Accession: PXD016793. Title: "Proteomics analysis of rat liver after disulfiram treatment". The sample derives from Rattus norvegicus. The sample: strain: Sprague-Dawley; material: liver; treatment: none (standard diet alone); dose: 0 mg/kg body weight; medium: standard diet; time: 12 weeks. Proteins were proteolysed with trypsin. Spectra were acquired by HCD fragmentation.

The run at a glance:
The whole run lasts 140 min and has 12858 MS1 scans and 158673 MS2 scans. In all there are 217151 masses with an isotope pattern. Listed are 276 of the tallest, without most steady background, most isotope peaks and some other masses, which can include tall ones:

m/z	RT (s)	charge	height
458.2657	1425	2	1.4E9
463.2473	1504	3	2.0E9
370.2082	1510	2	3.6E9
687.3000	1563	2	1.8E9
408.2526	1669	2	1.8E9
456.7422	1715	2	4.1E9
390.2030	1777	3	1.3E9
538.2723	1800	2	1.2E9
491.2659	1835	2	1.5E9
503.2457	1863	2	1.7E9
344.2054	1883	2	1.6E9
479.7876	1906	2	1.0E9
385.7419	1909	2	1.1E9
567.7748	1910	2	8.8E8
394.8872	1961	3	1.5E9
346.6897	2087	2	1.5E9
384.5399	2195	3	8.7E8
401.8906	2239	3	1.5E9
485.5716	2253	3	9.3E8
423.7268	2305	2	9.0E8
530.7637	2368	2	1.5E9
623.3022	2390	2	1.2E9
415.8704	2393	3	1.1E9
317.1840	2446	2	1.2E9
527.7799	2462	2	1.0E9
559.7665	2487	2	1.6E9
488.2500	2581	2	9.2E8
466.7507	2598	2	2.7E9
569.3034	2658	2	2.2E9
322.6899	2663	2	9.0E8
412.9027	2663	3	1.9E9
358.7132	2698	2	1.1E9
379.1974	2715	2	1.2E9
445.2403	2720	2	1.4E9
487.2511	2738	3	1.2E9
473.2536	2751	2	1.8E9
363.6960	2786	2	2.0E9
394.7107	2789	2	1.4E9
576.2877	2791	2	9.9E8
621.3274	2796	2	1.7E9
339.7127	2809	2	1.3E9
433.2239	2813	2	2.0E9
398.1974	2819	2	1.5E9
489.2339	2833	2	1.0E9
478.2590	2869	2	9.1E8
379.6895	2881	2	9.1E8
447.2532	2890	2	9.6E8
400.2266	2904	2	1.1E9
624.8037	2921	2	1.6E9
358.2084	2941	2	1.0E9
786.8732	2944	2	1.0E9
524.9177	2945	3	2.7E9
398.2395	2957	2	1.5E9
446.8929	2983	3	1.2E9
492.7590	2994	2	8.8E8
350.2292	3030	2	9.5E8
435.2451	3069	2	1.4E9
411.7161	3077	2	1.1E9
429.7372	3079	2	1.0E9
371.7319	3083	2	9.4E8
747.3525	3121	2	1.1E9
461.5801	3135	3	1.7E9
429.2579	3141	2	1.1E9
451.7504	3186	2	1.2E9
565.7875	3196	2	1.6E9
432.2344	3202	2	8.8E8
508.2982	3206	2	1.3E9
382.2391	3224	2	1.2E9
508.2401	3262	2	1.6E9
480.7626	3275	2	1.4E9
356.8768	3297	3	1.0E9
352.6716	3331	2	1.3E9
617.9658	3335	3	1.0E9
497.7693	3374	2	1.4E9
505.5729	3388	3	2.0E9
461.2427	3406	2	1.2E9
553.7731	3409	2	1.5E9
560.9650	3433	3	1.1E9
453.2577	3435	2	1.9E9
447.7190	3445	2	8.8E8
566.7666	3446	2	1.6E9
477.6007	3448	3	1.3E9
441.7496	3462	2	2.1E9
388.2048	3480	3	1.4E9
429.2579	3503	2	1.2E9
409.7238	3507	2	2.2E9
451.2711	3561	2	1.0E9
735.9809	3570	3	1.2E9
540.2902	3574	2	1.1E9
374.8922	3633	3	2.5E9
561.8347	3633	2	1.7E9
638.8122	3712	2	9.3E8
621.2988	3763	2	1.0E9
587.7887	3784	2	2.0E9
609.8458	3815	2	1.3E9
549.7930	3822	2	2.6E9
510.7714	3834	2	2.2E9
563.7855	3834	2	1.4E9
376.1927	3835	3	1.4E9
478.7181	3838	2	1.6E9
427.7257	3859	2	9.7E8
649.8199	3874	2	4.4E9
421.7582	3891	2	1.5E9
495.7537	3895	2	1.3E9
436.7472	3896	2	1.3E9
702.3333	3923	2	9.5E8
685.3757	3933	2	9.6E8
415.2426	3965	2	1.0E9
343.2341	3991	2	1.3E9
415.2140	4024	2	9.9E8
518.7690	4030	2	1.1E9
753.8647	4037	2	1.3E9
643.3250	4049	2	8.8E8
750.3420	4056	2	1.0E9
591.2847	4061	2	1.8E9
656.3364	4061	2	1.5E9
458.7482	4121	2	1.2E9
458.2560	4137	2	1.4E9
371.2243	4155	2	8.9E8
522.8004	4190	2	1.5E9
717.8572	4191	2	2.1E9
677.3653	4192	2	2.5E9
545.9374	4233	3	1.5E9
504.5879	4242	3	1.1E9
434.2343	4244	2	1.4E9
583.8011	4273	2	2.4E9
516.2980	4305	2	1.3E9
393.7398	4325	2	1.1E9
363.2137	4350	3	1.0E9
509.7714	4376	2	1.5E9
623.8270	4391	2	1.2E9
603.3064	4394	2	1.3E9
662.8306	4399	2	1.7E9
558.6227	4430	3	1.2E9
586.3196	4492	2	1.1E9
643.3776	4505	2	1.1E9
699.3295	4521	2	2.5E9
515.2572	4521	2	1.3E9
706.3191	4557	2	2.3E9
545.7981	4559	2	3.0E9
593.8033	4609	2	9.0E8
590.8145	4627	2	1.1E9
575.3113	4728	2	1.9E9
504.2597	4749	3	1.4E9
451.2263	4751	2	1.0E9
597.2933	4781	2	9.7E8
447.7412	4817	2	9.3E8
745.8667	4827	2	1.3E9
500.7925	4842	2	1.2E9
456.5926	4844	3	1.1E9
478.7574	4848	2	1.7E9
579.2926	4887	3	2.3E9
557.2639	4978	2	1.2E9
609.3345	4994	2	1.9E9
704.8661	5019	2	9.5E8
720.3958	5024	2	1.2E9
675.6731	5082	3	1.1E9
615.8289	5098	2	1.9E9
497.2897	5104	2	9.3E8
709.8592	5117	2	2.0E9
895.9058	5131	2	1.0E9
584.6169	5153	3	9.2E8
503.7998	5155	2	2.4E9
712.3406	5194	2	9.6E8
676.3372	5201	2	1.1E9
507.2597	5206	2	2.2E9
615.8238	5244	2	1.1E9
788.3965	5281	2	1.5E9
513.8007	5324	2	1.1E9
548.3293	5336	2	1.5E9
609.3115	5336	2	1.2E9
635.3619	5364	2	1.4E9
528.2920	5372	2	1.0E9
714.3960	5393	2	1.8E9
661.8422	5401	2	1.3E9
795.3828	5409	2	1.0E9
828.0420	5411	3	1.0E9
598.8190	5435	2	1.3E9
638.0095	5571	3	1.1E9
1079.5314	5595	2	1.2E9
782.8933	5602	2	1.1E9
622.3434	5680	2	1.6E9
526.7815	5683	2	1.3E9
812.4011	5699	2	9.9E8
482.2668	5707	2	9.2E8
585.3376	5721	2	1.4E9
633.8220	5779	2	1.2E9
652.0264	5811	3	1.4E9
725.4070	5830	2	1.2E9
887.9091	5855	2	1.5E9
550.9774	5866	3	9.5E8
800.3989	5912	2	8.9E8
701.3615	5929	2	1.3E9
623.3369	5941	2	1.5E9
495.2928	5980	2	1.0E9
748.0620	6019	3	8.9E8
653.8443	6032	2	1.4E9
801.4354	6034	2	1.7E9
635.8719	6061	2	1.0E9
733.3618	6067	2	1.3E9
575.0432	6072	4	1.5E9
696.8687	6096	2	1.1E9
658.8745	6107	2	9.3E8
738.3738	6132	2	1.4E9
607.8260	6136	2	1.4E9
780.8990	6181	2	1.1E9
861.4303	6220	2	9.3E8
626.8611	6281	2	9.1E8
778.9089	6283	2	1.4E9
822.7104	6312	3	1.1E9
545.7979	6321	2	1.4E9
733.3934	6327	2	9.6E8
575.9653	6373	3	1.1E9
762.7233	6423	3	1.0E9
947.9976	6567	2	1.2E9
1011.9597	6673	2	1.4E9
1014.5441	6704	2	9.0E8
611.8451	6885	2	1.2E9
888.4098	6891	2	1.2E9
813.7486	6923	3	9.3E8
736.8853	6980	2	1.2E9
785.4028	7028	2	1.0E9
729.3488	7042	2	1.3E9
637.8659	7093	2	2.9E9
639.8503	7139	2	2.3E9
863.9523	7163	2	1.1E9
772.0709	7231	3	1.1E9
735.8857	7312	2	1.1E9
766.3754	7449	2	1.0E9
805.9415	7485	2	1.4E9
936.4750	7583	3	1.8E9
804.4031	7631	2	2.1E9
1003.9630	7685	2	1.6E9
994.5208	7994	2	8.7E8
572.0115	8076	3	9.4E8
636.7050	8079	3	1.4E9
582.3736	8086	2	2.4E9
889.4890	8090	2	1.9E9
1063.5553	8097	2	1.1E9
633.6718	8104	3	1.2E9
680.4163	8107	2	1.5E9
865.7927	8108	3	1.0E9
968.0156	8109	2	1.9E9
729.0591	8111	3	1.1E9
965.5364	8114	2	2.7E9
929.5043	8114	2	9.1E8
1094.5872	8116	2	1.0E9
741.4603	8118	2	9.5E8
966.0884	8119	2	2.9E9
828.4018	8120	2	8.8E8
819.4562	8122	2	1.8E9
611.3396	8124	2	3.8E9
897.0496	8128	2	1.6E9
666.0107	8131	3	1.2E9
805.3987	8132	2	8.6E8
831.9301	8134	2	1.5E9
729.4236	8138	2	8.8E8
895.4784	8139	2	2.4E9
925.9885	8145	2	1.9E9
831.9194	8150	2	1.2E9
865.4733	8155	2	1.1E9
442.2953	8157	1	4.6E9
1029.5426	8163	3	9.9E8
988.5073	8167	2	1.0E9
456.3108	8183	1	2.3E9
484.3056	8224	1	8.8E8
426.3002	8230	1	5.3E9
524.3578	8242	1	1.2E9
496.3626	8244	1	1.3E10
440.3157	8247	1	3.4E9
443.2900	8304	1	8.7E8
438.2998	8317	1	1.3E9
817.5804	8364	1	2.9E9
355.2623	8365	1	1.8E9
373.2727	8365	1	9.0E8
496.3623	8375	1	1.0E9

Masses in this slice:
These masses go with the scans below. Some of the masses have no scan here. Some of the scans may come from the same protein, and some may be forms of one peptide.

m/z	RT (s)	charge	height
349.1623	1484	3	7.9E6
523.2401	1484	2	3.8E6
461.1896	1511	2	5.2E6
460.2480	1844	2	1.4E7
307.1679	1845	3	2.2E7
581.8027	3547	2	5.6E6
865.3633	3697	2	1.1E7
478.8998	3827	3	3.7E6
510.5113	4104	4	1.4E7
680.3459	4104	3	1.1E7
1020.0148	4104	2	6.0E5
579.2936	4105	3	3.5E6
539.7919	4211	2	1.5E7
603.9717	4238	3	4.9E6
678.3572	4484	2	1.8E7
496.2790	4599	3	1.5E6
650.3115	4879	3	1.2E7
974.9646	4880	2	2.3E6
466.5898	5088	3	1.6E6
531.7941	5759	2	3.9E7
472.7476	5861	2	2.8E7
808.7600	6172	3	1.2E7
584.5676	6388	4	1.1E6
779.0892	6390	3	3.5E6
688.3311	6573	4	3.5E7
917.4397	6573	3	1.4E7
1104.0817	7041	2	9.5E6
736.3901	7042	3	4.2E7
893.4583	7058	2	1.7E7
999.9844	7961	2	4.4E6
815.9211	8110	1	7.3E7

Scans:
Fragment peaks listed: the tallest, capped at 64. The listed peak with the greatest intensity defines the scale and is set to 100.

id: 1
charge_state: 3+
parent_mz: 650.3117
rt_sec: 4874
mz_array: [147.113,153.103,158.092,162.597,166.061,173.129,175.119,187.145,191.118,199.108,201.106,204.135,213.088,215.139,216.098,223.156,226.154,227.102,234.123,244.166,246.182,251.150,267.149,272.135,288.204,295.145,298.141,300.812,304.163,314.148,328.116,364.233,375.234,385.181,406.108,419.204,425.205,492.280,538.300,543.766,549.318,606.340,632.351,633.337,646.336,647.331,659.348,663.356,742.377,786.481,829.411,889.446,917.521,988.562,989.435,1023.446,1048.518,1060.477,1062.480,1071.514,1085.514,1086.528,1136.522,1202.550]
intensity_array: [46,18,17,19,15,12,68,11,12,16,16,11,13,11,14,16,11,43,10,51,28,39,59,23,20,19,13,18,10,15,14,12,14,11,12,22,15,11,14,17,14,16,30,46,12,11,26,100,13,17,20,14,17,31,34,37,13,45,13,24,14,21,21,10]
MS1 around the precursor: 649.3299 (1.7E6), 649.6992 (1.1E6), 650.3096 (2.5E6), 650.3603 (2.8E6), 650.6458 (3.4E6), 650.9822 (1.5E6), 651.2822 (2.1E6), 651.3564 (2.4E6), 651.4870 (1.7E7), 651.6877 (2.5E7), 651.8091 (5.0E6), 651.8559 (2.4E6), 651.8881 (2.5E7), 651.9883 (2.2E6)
First choice: IHLGQNPEAC[Carbamidomethyl]SSYTFPK
How sure: secure
Fragment assignments: b6 (663.356), y2 (244.166), y1 (147.113), y9 (1060.477), b2 (251.150), y8 (989.435), y7 (829.411), a2 (223.156), b8 (889.446), b5 (549.318), y6 (742.377), int. PEA (298.141), b6-NH3 (646.336), b3 (364.233), y2-H2O (226.154), y4 (492.280)

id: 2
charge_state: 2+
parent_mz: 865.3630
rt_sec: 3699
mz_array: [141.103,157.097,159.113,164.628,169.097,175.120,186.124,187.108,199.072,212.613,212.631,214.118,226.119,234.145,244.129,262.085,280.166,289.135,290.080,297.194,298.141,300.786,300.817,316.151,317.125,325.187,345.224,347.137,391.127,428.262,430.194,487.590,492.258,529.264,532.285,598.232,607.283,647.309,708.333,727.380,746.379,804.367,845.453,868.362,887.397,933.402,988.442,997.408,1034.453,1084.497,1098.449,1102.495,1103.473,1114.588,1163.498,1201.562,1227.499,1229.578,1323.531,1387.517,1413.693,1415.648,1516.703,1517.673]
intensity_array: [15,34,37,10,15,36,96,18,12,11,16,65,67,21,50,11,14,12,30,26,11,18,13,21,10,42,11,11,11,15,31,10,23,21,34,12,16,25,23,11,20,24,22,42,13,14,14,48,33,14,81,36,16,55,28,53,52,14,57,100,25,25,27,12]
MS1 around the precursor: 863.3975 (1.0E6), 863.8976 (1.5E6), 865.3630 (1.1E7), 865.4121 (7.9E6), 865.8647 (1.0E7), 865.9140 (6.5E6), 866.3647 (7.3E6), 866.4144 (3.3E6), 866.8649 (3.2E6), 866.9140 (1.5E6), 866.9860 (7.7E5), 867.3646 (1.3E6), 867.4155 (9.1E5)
First choice: GVSVC[Carbamidomethyl]ETEC[Carbamidomethyl]TDM[Oxidation]GLR
How sure: secure
Fragment assignments: y11 (1387.517), y9 (1098.449), b3-H2O (226.119), y11-CH4SO (1323.531), y10 (1227.499), b3 (244.129), y8 (997.408), b4-H2O (325.187), y7 (868.362), y1 (175.120), b2 (157.097), y9-CH4SO (1034.453), y10-CH4SO (1163.498), y7-CH4SO (804.367), y4 (492.258), y6 (708.333), y5 (607.283), y4-CH4SO (428.262), y8-CH4SO (933.402), int. C[Carbamidomethyl]ET (391.127), int. SVC[Carbamidomethyl] (347.137), y3 (345.224)

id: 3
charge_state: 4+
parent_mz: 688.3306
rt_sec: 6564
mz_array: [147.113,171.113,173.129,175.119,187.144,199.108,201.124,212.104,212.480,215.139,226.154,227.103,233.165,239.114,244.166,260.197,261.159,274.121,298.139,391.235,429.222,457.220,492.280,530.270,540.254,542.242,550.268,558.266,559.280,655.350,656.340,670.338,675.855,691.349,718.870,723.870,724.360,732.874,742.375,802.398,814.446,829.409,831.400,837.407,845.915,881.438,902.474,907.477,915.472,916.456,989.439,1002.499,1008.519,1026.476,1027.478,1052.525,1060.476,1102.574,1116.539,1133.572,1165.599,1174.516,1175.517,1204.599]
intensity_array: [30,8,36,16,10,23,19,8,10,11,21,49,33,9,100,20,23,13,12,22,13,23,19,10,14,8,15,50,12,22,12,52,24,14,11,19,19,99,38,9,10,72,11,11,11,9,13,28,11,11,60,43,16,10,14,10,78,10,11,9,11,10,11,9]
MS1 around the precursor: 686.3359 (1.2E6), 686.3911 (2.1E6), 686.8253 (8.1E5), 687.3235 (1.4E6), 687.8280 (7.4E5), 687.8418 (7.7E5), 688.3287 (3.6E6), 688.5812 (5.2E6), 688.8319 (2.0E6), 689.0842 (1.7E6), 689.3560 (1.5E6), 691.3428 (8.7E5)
Against scan 1, this peptide measures about 801.38 Da heavier. The peaks in common include that scan's y1, y2, y4, y6, y7, y8 and y9. Moved by the same mass: that scan's b2 to 1052.525 (b9 here), b3 to 1165.599 (b10 here).
First choice: ATFHTPFIHLGQNPEAC[Carbamidomethyl]SSYTFPK
How sure: secure
Fragment assignments: y2 (244.166), b13(2+) (732.874), y9 (1060.476), y7 (829.409), y8 (989.439), b5 (558.266), int. PE (227.103), y6 (742.375), int. FI-CO (233.165), y1 (147.113), b12(2+) (675.855), int. FI (261.159), int. TP (199.108), b4 (457.220), y3 (391.235), y5 (655.350), y2-H2O (226.154), y4 (492.280), b13-H2O(2+) (723.870), y6-H2O (724.360), b5-H2O (540.254), a4 (429.222), int. PEA (298.139), b10 (1165.599), b15(2+) (845.915), b8 (915.472), b15-NH3(2+) (837.407), b9 (1052.525), a5 (530.270), b7 (802.398), int. HT (239.114), b16(2+) (881.438), int. LG (171.113), int. NP (212.104)

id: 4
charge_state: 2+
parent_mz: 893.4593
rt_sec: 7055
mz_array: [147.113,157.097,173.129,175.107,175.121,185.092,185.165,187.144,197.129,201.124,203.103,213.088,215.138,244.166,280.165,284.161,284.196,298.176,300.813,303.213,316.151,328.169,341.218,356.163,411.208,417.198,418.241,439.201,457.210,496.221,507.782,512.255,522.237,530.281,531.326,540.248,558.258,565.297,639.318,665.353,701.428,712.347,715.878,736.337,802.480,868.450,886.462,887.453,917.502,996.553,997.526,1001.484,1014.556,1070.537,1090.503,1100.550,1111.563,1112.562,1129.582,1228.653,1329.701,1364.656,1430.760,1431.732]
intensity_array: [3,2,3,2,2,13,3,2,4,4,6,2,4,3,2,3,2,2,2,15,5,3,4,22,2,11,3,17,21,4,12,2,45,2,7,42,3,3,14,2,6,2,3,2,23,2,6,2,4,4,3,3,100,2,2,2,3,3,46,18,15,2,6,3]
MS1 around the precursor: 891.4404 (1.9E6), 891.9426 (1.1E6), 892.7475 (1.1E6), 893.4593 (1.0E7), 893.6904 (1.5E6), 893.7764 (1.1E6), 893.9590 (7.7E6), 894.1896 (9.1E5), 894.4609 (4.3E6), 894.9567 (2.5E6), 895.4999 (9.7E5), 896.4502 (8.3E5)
First choice: C[Pyro-carbamidomethyl]VLTTVDPDTGIIDRK
How sure: favoured
Fragment assignments: y9 (1014.556), y10 (1129.582), b5-H2O (540.248), y7 (802.480), b3 (356.163), b4 (457.210), y11 (1228.653), b4-H2O (439.201), y12 (1329.701), y2 (303.213), b6-H2O (639.318), int. DP-CO (185.092), y9(2+) (507.782), int. TTVD (417.198), y4 (531.326), y6 (701.428), y13 (1430.760), int. TT (203.103), int. TVD (316.151), y9-H2O (996.553), int. LT (215.138), y8 (917.502), int. LT-H2O (197.129), int. TV (201.124), a3 (328.169), y10(2+) (565.297), y1 (147.113), y10-NH3 (1112.562), b5 (558.258), y10-H2O (1111.563), int. TV-CO (173.129), y3 (418.241), y13(2+) (715.878), y9-NH3 (997.526), int. TT-CO (175.107), y12(2+) (665.353), int. LT-CO (187.144), int. DP (213.088), int. GII (284.196)

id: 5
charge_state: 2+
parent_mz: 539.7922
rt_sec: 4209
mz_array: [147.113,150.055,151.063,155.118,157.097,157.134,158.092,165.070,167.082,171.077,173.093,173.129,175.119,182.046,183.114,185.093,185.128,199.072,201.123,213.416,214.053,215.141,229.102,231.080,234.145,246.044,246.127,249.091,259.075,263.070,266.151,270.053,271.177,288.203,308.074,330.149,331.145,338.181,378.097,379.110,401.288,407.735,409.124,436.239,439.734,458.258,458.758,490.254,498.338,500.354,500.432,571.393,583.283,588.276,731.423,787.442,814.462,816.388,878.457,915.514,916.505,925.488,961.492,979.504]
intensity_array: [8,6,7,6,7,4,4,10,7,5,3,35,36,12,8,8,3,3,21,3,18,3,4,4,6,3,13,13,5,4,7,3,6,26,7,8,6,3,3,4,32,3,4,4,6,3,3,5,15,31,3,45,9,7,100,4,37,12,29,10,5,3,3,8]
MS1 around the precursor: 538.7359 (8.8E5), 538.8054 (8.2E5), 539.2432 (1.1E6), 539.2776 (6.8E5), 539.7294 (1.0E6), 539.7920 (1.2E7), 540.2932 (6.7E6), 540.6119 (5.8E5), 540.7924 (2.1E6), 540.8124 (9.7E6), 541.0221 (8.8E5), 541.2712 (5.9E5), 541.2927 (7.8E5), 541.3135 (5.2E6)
First choice: VTM[Oxidation]C[Carbamidomethyl]AVLLR
How sure: secure
Fragment assignments: y6 (731.423), y5 (571.393), y7-CH4SO (814.462), y1 (175.119), a2 (173.129), y3 (401.288), y4 (500.354), y7 (878.457), y2 (288.203), b2 (201.123), int. TM[Oxidation] (249.091), y8-CH4SO (915.514), b2-H2O (183.114), y8 (979.504), b3-H2O (330.149), int. M[Oxidation]C[Carbamidomethyl] (308.074), int. C[Carbamidomethyl]AV (331.145), y7(2+) (439.734), y2-NH3 (271.177), y8(2+) (490.254), y1-NH3 (158.092), int. M[Oxidation]C[Carbamidomethyl]A (379.110), int. TM[Oxidation]C[Carbamidomethyl] (409.124), int. TM[Oxidation]-H2O (231.080), y8-CH4SO(2+) 13C (458.758), y7-CH4SO(2+) (407.735), y8-H2O (961.492), y8-CH4SO(2+) (458.258)

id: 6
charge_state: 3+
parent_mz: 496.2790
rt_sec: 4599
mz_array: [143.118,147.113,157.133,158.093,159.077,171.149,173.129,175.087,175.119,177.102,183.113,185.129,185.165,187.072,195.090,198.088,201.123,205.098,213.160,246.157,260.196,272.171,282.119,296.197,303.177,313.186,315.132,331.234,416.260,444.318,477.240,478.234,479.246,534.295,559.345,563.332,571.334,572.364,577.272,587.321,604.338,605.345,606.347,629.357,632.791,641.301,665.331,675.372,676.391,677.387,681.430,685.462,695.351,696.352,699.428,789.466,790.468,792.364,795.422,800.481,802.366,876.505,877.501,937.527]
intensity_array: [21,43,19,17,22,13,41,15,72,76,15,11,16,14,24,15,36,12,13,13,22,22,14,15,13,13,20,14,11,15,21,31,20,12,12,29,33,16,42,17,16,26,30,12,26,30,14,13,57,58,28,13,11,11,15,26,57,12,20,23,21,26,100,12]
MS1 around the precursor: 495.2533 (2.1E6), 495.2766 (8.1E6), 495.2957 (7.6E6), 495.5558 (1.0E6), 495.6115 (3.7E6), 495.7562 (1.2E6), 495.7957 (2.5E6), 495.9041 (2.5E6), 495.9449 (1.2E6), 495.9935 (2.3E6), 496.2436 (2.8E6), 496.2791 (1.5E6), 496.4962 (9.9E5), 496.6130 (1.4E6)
First choice: TQDRETALQLAIK
How sure: probable
Fragment assignments: y1 (147.113), y10-NH3(2+) (563.332), y2 (260.196), b7 (802.366), y4 (444.318), y3 (331.234), y6 (685.462), y11(2+) (629.357)

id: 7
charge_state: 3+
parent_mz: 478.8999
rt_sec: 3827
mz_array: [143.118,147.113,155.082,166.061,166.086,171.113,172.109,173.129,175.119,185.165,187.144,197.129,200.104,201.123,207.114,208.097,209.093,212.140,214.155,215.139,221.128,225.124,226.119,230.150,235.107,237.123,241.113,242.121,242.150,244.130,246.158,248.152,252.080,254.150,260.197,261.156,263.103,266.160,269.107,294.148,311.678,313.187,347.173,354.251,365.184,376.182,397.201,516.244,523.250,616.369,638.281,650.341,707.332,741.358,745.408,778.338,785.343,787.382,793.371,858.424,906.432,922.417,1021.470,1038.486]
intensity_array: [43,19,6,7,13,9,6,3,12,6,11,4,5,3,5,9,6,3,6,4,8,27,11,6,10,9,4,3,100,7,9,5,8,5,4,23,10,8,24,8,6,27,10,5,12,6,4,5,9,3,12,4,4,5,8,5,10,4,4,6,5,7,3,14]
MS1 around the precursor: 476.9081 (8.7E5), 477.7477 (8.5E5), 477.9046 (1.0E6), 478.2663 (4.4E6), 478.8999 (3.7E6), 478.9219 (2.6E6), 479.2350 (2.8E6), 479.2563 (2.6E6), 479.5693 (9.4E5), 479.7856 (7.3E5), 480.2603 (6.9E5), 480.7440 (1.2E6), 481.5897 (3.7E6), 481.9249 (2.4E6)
First choice: MHKPGVFDFDNK
How sure: secure
Fragment assignments: b2 (269.107), y2 (261.156), y1 (147.113), y9 (1038.486), y5 (638.281), y6 (785.343), y4 (523.250), y2-NH3 (244.130), y3 (376.182), int. PGVFD (516.244), int. PGV (254.150), a2 (241.113), b6 (650.341), b3 (397.201), y9-NH3 (1021.470)

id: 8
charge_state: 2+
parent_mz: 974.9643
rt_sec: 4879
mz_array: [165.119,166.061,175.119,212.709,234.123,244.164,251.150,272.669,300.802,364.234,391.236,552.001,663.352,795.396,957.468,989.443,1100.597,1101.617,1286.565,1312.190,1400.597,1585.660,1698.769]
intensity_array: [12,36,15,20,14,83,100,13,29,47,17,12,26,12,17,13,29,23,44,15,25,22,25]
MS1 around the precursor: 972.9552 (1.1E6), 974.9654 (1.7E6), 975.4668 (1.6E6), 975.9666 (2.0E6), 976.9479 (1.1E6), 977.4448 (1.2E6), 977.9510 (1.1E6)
The same neutral mass as scan 1, in a different charge state and at about the same time. Recurring here: that scan's b2, b3, b6, y2 and y8.
First choice: IHLGQNPEAC[Carbamidomethyl]SSYTFPK
How sure: probable
Fragment assignments: b2 (251.150), y2 (244.164), b3 (364.234), y11 (1286.565), b6 (663.352), y15 (1698.769), y12 (1400.597), y3 (391.236), y8 (989.443)

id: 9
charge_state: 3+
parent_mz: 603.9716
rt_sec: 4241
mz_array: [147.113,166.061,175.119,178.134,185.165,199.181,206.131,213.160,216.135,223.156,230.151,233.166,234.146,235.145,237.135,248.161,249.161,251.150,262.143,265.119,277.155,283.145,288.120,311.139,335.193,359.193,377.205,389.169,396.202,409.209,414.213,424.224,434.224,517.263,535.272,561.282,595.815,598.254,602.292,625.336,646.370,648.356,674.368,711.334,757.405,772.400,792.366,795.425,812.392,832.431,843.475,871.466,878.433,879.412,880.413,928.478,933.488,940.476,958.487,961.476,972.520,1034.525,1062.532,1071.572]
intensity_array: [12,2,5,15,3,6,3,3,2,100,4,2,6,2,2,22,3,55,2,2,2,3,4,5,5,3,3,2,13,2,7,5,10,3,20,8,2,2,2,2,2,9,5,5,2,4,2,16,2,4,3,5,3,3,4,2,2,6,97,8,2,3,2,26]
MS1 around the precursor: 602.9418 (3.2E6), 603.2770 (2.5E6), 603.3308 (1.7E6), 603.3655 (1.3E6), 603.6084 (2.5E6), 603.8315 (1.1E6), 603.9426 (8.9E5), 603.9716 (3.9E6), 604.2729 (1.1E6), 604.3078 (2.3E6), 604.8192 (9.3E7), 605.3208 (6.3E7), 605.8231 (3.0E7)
First choice: IIYEQEGVYIHSSSGK
How sure: probable
Fragment assignments: y1 (147.113), a2 (199.181), y8 (878.433), y10 (1034.525), y6 (602.292), y14(2+) (792.366)
Likely co-fragmented peptide: HIYFITGETK (2+), giving y2 (248.161), b2 (251.150), y3 (377.205), b3 (414.213), y4 (434.224), y5 (535.272), b4 (561.282), y6 (648.356), b5 (674.368), y7 (795.425), b7 (832.431), y8 (958.487), b8 (961.476), y9 (1071.572)

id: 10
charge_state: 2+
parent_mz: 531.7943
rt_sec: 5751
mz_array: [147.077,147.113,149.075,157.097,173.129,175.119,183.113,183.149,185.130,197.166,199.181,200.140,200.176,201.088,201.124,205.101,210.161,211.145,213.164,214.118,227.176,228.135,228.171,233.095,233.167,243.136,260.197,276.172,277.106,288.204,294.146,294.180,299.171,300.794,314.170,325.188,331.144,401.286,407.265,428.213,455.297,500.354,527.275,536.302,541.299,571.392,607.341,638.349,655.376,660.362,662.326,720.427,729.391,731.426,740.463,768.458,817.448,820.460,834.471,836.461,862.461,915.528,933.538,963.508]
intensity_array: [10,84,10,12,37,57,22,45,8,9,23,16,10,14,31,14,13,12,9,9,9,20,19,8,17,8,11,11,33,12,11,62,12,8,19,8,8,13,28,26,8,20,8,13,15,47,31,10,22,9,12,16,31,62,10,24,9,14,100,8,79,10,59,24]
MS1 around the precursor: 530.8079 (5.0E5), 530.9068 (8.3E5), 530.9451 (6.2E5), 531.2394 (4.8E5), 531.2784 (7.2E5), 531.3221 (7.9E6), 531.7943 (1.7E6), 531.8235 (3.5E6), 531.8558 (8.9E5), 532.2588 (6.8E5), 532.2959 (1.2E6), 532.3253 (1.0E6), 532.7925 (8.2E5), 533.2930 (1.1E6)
Compared with scan 5, this peptide measures about 16.00 Da lighter. The peaks in common include that scan's b2, y1, y2, y3, y4, y5 and y6. Moved by the same mass: that scan's y7 to 862.461, y8 to 963.508.
First choice: VTMC[Carbamidomethyl]AVLLR
How sure: secure
Fragment assignments: y7 (862.461), y6 (731.426), y1 (175.119), y5 (571.392), a2 (173.129), b2 (201.124), y8 (963.508), b2-H2O (183.113), y4 (500.354), y3 (401.286), y2 (288.204), int. C[Carbamidomethyl]AV (331.144)
Likely co-fragmented peptide: KVNLAELFK (2+), giving y1 (147.113), b2 (228.171), y2 (294.180), y3 (407.265), b4 (455.297), y5 (607.341), b6 (655.376), y6 (720.427), b7 (768.458), y7 (834.471), b8 (915.528), y8 (933.538)

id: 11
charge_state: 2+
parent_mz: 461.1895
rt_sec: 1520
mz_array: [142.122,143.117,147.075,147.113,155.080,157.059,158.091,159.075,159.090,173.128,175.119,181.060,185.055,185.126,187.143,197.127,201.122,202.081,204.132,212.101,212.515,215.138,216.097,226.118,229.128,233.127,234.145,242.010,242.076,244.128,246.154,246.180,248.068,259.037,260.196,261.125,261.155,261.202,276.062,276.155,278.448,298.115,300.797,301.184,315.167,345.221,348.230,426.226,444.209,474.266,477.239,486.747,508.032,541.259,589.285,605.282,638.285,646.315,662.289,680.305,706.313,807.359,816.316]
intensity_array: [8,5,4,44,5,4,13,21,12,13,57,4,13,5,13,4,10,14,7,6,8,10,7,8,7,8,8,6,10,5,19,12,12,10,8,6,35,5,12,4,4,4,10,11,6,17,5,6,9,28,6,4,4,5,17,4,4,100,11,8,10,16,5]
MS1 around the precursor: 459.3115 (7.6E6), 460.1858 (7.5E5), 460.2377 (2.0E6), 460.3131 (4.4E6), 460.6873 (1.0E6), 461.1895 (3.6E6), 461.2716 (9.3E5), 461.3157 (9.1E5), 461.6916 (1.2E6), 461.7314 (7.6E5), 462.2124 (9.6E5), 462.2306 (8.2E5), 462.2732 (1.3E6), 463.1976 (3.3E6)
First choice: DC[Carbamidomethyl]GDEVAR
How sure: secure
Fragment assignments: y6 (646.315), y1 (175.119), y4 (474.266), y2 (246.154), y3 (345.221), y5 (589.285), y1-NH3 (158.091), a2 (248.068), b2 (276.062), y2-NH3 (229.128)

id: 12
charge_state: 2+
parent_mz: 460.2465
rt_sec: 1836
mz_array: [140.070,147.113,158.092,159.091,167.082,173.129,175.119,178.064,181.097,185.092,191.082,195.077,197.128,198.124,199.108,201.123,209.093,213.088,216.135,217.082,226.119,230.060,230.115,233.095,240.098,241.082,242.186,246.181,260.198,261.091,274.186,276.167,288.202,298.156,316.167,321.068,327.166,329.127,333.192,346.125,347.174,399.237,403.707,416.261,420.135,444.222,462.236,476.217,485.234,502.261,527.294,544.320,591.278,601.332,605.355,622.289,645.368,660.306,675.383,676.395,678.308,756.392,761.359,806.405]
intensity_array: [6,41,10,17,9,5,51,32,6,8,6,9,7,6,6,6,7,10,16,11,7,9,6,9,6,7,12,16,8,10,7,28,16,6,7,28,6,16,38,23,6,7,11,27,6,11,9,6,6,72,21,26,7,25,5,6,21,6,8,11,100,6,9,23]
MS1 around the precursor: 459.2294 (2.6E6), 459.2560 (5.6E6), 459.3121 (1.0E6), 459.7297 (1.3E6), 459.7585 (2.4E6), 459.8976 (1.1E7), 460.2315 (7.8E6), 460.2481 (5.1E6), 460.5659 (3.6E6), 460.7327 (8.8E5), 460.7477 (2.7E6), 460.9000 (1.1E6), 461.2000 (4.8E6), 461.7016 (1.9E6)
First choice: LKSEEWK
How sure: secure
Fragment assignments: y5 (678.308), y1 (147.113), y2 (333.192), y6 (806.405), int. SEE (346.125), imm(W) (159.091), b2 (242.186), y6(2+) (403.707), y3-H2O (444.222), y3 (462.236), y2-NH3 (316.167), y4 (591.278), y5-H2O (660.306)
Likely co-fragmented peptide: C[Carbamidomethyl]C[Carbamidomethyl]VPETR (2+), giving y1 (175.119), y2 (276.167), b2 (321.068), b3 (420.135), y4 (502.261), y5 (601.332), y6 (761.359)

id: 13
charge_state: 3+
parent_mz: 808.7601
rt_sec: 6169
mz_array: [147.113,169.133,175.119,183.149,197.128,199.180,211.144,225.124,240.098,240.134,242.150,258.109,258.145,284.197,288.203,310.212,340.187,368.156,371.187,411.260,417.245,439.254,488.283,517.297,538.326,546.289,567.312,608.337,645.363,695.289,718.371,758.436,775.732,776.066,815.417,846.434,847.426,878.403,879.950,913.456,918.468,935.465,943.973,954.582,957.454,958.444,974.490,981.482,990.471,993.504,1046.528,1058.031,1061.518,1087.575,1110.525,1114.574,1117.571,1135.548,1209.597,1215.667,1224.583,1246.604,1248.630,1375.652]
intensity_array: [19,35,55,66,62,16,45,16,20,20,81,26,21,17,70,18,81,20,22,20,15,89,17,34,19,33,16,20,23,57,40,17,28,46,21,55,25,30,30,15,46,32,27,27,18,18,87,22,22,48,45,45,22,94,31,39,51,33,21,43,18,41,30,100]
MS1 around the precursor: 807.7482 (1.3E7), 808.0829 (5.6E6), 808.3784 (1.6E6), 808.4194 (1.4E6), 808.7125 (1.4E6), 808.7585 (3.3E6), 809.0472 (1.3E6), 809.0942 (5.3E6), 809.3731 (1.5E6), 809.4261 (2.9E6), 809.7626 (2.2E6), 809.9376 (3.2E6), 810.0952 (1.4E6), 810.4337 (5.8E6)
First choice: VPLEVQEADEVKLQQTEAELR
How sure: secure
Fragment assignments: y9 (1087.575), b4 (439.254), y8 (974.490), int. PLE (340.187), y2 (288.203), int. PL-CO (183.149), b2 (197.128), y7 (846.434), y1 (175.119), y17(2+) (993.504), y20(3+) 13C (776.066), int. PL (211.144), y18(2+) (1058.031), y10 (1215.667), y6 (718.371), y19(2+) (1114.574), a2 (169.133), y16-NH3(2+) (935.465), b10 (1110.525), y15(2+) (879.950), y20(3+) (775.732), y16(2+) (943.973), int. QE (258.109), b9 (981.482), b11 (1209.597), y14(2+) (815.417), y10(2+) (608.337), int. QE-H2O (240.098), a4 (411.260), b5 (538.326), b3 (310.212), y8-NH3 (957.454), y4 (488.283), int. PLEVQ (567.312), y3 (417.245)
Likely co-fragmented peptide: IQEEAQC[Carbamidomethyl]LVEELR (2+), giving b2 (242.150), y4 (546.289), y6 (758.436), y7 (918.468), y8 (1046.528), y9 (1117.571), y10 (1246.604), y11 (1375.652)

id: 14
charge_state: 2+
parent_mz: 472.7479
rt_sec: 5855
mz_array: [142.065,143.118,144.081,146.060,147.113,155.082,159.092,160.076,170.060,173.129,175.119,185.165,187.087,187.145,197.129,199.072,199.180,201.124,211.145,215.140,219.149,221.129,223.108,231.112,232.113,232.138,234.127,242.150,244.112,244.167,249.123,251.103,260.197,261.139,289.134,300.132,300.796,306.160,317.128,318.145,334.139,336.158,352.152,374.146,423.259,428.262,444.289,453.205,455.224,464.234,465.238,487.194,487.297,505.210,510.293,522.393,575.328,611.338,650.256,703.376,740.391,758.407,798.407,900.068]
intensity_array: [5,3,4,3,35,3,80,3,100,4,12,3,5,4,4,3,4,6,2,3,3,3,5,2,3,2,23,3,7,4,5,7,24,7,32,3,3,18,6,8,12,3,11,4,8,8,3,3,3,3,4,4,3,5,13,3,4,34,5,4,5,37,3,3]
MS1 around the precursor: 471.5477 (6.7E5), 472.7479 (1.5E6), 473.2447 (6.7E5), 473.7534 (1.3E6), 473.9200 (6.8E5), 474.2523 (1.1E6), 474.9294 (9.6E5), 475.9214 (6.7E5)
First choice: WFTSYLK
How sure: secure
Fragment assignments: imm(W) (159.092), y6 (758.407), y1 (147.113), y5 (611.338), y2 (260.197), a2 (306.160), y4 (510.293), int. TSY-H2O (334.139), int. TSY (352.152), y3 (423.259), int. SY (251.103), int. SY-CO (223.108), y6-H2O (740.391), int. FT (249.123), int. FT-CO (221.129), prec-NH3(2+) (464.234), int. FT-H2O (231.112)

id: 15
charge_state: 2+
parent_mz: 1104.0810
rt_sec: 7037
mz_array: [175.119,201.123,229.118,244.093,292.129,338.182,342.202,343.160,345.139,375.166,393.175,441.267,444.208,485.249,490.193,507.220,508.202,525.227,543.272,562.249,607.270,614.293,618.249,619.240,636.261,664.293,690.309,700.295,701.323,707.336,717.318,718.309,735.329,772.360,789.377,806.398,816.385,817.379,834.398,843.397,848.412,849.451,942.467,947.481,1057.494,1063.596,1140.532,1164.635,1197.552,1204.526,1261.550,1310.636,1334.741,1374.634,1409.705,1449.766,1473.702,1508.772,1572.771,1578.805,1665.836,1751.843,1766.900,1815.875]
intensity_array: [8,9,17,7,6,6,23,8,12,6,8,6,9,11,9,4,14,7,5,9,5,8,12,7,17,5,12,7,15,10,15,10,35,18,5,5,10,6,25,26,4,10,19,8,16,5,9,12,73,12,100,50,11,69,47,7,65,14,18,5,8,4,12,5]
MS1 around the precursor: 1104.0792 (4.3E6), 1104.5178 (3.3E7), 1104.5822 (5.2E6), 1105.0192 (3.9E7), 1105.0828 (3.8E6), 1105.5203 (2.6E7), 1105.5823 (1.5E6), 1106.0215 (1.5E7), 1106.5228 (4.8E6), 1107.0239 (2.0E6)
First choice: DILVTSEDGITTITFNRPSK
How sure: probable
Fragment assignments: b3 (342.202), b2 (229.118), y16 (1766.900), y10 (1164.635), y12 (1334.741), y7 (849.451), a2 (201.123), y15 (1665.836), y13 (1449.766), b4 (441.267), y9 (1063.596), y14 (1578.805)
Likely co-fragmented peptide: AGYTDQVVIGM[Oxidation]DVAASEFYR (2+), giving y1 (175.119), b3 (292.129), y2 (338.182), b4 (393.175), y3 (485.249), b5 (508.202), y4 (614.293), b6 (636.261), y5 (701.323), b7 (735.329), y6 (772.360), b8 (834.398), y7 (843.397), y8 (942.467), b9 (947.481), y9 (1057.494), y10 (1204.526), y11 (1261.550), y12 (1374.634), y13 (1473.702), y14 (1572.771)

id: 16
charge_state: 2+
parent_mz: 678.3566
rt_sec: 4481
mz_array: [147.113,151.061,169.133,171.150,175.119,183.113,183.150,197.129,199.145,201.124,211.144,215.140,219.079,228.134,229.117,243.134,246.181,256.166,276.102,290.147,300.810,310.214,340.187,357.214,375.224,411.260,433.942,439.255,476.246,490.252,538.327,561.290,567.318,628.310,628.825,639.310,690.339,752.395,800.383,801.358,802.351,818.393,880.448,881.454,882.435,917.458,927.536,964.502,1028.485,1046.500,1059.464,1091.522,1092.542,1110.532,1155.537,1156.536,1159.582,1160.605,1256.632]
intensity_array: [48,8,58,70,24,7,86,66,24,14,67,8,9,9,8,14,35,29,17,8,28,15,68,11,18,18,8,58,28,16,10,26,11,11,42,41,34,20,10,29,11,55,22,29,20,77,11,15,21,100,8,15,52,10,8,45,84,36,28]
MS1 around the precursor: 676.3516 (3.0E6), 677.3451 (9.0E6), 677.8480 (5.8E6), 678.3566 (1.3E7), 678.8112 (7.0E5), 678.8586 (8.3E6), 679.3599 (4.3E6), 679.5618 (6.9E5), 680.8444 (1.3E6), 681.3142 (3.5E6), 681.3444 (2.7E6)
Compared with scan 13, this peptide measures about 1068.56 Da lighter. Shared peaks include scan 13's b2, b3, b4, b5 and b10. Moved by the same mass: scan 13's y10 to 147.113 (y1 here).
First choice: VPLEVQEADEVK
How sure: secure
Fragment assignments: y9 (1046.500), int. PL-CO (183.150), y10 (1159.582), y8 (917.458), int. PLE (340.187), int. PL (211.144), b2 (197.129), b4 (439.255), a2 (169.133), y7 (818.393), y1 (147.113), y11(2+) (628.825), y2 (246.181), y6 (690.339), y7-NH3 (801.358), y11 (1256.632), y5 (561.290), y9-H2O (1028.485), a4 (411.260), y3 (375.224), y4 (490.252), b3 (310.214), int. LE (243.134), int. EV-CO (201.124), y3-H2O (357.214), int. PLEVQ (567.318), b5 (538.327), b10 (1110.532), y7-H2O (800.383), int. VQ (228.134), int. EV (229.117), int. LE-CO (215.140)

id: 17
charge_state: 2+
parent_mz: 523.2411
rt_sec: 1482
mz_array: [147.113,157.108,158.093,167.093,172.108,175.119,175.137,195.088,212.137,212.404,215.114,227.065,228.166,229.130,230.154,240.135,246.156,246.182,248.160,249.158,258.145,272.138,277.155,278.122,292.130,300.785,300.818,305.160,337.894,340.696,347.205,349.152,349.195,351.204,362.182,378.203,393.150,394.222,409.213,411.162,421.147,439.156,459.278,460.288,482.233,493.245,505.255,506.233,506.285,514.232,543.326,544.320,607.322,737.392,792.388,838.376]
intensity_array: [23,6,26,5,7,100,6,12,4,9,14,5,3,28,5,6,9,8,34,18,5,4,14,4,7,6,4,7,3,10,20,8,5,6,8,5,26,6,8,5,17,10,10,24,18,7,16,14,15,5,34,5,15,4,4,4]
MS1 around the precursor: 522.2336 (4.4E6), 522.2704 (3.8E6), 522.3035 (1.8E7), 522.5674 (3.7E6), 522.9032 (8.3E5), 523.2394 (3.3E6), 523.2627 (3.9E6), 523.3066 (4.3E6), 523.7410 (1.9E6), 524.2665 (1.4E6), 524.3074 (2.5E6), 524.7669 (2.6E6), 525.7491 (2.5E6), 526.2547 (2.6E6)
First choice: EDGHM[Oxidation]ITAR
How sure: secure
Fragment assignments: y1 (175.119), y5-CH4SO (543.326), y2-NH3 (229.130), y1-NH3 (158.093), y4 (460.288), y3 (347.205), b4-H2O (421.147), y5 (607.322), b4 (439.156), y2 (246.156), y1-H2O (157.108), prec-H2O(2+) (514.232), a4 (411.162), b2-H2O (227.065)

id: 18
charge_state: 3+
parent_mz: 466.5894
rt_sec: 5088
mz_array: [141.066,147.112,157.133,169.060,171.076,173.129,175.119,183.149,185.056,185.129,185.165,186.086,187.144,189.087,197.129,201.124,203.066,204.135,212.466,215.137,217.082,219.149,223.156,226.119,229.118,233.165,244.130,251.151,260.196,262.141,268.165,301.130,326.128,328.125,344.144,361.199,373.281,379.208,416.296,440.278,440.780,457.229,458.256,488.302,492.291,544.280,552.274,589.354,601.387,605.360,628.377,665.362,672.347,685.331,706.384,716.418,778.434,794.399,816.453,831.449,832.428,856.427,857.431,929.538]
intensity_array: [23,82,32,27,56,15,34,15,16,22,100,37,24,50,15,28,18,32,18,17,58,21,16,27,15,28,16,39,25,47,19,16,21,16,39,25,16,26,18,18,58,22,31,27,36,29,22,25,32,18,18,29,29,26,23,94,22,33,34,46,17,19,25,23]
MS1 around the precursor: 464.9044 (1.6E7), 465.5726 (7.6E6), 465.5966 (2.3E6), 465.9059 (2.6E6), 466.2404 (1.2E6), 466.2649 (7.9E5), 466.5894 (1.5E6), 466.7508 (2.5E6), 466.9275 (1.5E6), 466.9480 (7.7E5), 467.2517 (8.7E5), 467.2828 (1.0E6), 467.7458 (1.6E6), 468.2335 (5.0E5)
First choice: GQSPLHILGQYGK
How sure: probable
Fragment assignments: y1 (147.112), b2 (186.086), y2 (204.135), y8(2+) (458.256), y6 (665.362), b2-NH3 (169.060), y7 (778.434), y5 (552.274)
Likely co-fragmented peptide: TDDLDLLK (2+), giving b2 (217.082), y2 (260.196), y3 (373.281), y5 (601.387), y6 (716.418), y7 (831.449)

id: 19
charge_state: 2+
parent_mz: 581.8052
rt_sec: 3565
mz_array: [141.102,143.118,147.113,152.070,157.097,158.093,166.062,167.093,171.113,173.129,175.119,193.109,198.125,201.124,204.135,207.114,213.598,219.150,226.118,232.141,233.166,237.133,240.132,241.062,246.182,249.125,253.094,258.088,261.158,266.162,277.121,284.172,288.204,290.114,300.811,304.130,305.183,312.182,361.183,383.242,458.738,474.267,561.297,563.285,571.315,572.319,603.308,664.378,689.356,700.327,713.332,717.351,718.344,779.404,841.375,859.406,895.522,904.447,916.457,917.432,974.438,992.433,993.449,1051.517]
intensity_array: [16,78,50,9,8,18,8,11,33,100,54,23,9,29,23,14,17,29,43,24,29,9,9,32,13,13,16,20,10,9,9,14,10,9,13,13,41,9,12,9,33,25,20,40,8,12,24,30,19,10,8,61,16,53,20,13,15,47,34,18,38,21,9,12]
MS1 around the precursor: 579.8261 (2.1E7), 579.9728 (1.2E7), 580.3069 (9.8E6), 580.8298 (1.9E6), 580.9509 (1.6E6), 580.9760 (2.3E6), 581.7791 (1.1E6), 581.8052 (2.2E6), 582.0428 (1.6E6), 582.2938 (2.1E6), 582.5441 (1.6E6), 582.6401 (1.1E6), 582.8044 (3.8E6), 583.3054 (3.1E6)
First choice: not identified

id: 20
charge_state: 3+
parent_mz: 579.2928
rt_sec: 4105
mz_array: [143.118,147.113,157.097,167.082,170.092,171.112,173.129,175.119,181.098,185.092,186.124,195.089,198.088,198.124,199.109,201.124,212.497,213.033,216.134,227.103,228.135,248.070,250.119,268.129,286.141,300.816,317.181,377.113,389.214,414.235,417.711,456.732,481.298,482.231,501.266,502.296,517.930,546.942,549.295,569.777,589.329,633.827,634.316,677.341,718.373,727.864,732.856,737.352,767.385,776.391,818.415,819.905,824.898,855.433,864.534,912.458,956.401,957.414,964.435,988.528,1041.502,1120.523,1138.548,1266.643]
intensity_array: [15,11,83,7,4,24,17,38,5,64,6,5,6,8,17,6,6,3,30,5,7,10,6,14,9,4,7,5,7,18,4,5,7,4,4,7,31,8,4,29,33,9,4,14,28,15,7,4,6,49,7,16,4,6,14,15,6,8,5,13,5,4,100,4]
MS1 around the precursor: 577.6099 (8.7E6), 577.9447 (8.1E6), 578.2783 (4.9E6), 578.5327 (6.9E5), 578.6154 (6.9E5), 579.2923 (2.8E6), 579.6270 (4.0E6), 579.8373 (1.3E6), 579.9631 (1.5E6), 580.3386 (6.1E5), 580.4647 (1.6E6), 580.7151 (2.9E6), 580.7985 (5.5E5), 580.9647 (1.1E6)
First choice: PSPTSKPEGHESLVDR
How sure: secure
Fragment assignments: y10 (1138.548), a2 (157.097), b2 (185.092), y14(2+) (776.391), y1 (175.119), y5 (589.329), y14(3+) (517.930), int. SK (216.134), y10(2+) (569.777), y6 (718.373), int. PT-CO (171.112), int. PTSK (414.235), int. PT (199.109), int. SL-CO (173.129), y15(2+) (819.905), y8 (912.458), y13(2+) (727.864), int. SPT-H2O (268.129), y12(2+) (677.341), int. SPT (286.141), y11(2+) (633.827), y15(3+) (546.942), int. SK-H2O (198.124), b2-H2O (167.082), int. TSK (317.181), y4 (502.296), y3 (389.214), y7 (855.433), y14-H2O(2+) (767.385), int. SL (201.124), y9 (1041.502), int. PT-H2O (181.098), y8(2+) (456.732), int. GH (195.089), int. PE (227.103), y11 (1266.643)

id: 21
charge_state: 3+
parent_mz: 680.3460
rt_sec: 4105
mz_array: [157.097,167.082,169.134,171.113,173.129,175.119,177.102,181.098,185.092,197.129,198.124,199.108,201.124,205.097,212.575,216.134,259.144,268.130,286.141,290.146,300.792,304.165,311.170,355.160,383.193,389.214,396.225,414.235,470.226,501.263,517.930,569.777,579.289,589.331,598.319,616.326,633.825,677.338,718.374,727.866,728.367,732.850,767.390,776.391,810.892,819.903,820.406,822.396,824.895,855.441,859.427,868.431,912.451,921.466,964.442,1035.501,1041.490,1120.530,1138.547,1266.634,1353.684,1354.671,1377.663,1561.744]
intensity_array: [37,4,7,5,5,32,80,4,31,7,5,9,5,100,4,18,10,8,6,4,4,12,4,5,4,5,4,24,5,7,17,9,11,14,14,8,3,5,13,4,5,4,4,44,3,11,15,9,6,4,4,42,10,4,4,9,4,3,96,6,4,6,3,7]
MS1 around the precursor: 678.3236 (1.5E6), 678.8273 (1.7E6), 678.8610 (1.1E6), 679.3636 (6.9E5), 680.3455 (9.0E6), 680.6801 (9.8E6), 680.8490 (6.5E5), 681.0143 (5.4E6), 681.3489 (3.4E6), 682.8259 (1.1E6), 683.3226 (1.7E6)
Against scan 20, the neutral mass is about 303.16 Da heavier. The two peak together, so the shorter may have broken off the longer in the ion source. Recurring here: scan 20's y10, y10(2+), y11, y11(2+), y12(2+), y13(2+), y14(2+) and y15(2+).
First choice: GFVPSPTSKPEGHESLVDR
How sure: secure
Fragment assignments: b2 (205.097), y10 (1138.547), a2 (177.102), y14(2+) (776.391), y16(2+) (868.431), int. PS-CO (157.097), y1 (175.119), int. PS (185.092), int. PTSK (414.235), int. SK (216.134), y15(2+) 13C (820.406), y5 (589.331), int. PSPTSK (598.319), y6 (718.374), b3 (304.165), y16(3+) (579.289), y15(2+) (819.903), y8 (912.451), y10(2+) (569.777), int. PT (199.108), int. SPT-H2O (268.130), int. VP (197.129), int. VP-CO (169.134), y11 (1266.634), int. SPT (286.141), int. PT-CO (171.113), y13(2+) 13C (728.367), int. SL (201.124), int. PSPTS (470.226), int. SL-CO (173.129), int. SK-H2O (198.124), y3 (389.214), y12(2+) (677.338), y13(2+) (727.866), y16-H2O(2+) (859.427), y14-H2O(2+) (767.390), int. PSPT (383.193), y2 (290.146), int. PS-H2O (167.082), y9 (1041.490), y7 (855.441), y12 (1353.684), int. PT-H2O (181.098), y10-H2O (1120.530), y11(2+) (633.825), y15-H2O(2+) (810.892)

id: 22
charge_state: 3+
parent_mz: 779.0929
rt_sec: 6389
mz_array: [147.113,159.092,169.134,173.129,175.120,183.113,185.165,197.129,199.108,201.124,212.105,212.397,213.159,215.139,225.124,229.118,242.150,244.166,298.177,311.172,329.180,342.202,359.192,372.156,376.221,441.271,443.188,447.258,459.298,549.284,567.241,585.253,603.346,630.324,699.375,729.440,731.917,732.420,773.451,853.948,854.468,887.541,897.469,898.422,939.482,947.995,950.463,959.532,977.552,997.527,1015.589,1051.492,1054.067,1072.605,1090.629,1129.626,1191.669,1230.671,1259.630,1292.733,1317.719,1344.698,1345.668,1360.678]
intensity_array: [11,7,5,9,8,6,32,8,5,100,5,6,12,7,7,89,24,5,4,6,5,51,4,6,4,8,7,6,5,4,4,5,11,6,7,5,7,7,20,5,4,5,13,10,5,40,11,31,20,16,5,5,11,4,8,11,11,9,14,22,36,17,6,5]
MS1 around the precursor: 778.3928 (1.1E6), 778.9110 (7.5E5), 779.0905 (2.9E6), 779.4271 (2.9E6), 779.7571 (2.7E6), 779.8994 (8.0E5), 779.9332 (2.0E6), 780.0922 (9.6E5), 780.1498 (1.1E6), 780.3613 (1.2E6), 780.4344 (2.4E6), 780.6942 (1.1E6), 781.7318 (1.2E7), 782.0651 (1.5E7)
Against scan 15, this peptide measures about 128.11 Da heavier. Recurring here: scan 15's b2, b3 and b4. Moved by the same mass: that scan's y7 to 977.552 (y8 here), y10 to 1292.733 (y11 here).
First choice: DILVTSEDGITTITFNRPSKK
How sure: probable
Fragment assignments: a2 (201.124), b2 (229.118), b3 (342.202), y17(2+) (947.995), int. LV-CO (185.165), y8-H2O (959.532), y11 (1292.733), y8 (977.552), y18(2+) (997.527), y16(2+) (897.469), int. LV (213.159), y19(2+) (1054.067), y10 (1191.669), y1 (147.113), y9 (1090.629), int. IT-H2O (197.129), b4 (441.271), y13(2+) 13C (732.420), y13(2+) (731.917), int. IT (215.139), y17-NH3(2+) (939.482), y15(2+) (853.948), y6 (729.440), y4 (459.298)

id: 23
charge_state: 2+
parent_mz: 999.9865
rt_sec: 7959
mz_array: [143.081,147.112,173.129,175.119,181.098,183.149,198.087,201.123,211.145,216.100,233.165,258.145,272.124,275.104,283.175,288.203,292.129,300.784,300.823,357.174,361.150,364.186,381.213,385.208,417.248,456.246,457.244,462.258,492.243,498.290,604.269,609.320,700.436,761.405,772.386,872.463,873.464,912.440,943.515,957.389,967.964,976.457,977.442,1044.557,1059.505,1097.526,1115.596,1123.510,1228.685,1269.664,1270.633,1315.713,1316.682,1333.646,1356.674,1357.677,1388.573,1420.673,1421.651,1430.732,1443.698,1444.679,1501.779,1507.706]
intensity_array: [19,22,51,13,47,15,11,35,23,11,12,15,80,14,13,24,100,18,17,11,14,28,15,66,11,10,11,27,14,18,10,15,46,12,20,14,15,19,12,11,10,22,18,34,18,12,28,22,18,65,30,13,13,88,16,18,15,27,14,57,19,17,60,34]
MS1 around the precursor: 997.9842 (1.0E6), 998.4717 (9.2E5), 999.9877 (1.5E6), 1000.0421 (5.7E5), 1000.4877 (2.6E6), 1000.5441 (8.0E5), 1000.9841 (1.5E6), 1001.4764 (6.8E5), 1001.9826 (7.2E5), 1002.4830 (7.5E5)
First choice: SLYQSSPLFGM[Oxidation]YFSVEK
How sure: probable
Fragment assignments: y11 (1333.646), int. SSP (272.124), int. SSPL (385.208), a2 (173.129), b2 (201.123), y13 (1507.706), b3 (364.186), y4 (462.258), y12 (1420.673), y8 (976.457), y1 (147.112), y9 (1123.510), y6 (772.386), y8-CH4SO (912.440), y9-CH4SO (1059.505), y12-CH4SO 13C (1357.677), y12-CH4SO (1356.674), y5 (609.320), y2-H2O (258.145), b4 (492.243)

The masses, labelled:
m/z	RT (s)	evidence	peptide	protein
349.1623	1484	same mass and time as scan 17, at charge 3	EDGHM[Oxidation]ITAR	Mtarc2
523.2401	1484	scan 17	EDGHM[Oxidation]ITAR	Mtarc2
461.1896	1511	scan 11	DC[Carbamidomethyl]GDEVAR	Mtarc2
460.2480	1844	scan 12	LKSEEWK	Eci3
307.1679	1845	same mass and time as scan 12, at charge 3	LKSEEWK	Eci3
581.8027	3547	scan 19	unassigned	-
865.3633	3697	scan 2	GVSVC[Carbamidomethyl]ETEC[Carbamidomethyl]TDM[Oxidation]GLR	Mtarc2
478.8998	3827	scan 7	MHKPGVFDFDNK	Eci3
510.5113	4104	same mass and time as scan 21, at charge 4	GFVPSPTSKPEGHESLVDR	Vars1
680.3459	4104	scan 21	GFVPSPTSKPEGHESLVDR	Vars1
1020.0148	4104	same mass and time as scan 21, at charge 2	GFVPSPTSKPEGHESLVDR	Vars1
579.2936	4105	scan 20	PSPTSKPEGHESLVDR	Vars1
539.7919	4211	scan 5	VTM[Oxidation]C[Carbamidomethyl]AVLLR	Eci3
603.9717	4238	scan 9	IIYEQEGVYIHSSSGK	Tbc1d15
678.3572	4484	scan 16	VPLEVQEADEVK	Vars1
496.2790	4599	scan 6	TQDRETALQLAIK	Ankfy1
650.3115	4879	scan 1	IHLGQNPEAC[Carbamidomethyl]SSYTFPK	Eci3
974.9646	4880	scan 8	IHLGQNPEAC[Carbamidomethyl]SSYTFPK	Eci3
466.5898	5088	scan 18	GQSPLHILGQYGK	Ankfy1
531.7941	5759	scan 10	VTMC[Carbamidomethyl]AVLLR	Eci3
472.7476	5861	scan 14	WFTSYLK	Mtarc2
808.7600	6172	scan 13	VPLEVQEADEVKLQQTEAELR	Vars1
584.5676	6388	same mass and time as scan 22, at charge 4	DILVTSEDGITTITFNRPSKK	Eci3
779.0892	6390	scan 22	DILVTSEDGITTITFNRPSKK	Eci3
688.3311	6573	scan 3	ATFHTPFIHLGQNPEAC[Carbamidomethyl]SSYTFPK	Eci3
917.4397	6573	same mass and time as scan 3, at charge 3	ATFHTPFIHLGQNPEAC[Carbamidomethyl]SSYTFPK	Eci3
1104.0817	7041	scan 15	DILVTSEDGITTITFNRPSK	Eci3
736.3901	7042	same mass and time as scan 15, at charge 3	DILVTSEDGITTITFNRPSK	Eci3
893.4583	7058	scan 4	C[Pyro-carbamidomethyl]VLTTVDPDTGIIDRK (uncertain)	Mtarc2, if the peptide is right
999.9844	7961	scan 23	SLYQSSPLFGM[Oxidation]YFSVEK	Mtarc2
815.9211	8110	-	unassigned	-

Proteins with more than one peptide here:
- Scans 1, 3, 5, 7, 8, 10, 12, 15 and 22: 7 peptides of Enoyl-CoA delta isomerase 2 (Eci3, A0A0G2K277). These scans cover residues 53-64, 103-123, 178-186, 227-250 and 336-342 of its 355 residues.
- Scans 2, 11, 14, 17 and 23: 5 peptides of Mitochondrial amidoxime reducing component 2 (Mtarc2, O88994). These scans cover residues 70-84, 98-106, 159-173 and 307-323 of its 338 residues. Scan 4 may belong here too.
- Scans 6 and 18: 2 peptides of Ankyrin repeat and FYVE domain containing 1 (Ankfy1, A0A8I5Y6Q8). These scans cover residues 662-674 and 1016-1028 of its 1179 residues.
- Scans 13, 16, 20 and 21: 4 peptides of Valine--tRNA ligase (Vars1, Q04462). These scans cover residues 967-985 and 1231-1251 of its 1264 residues.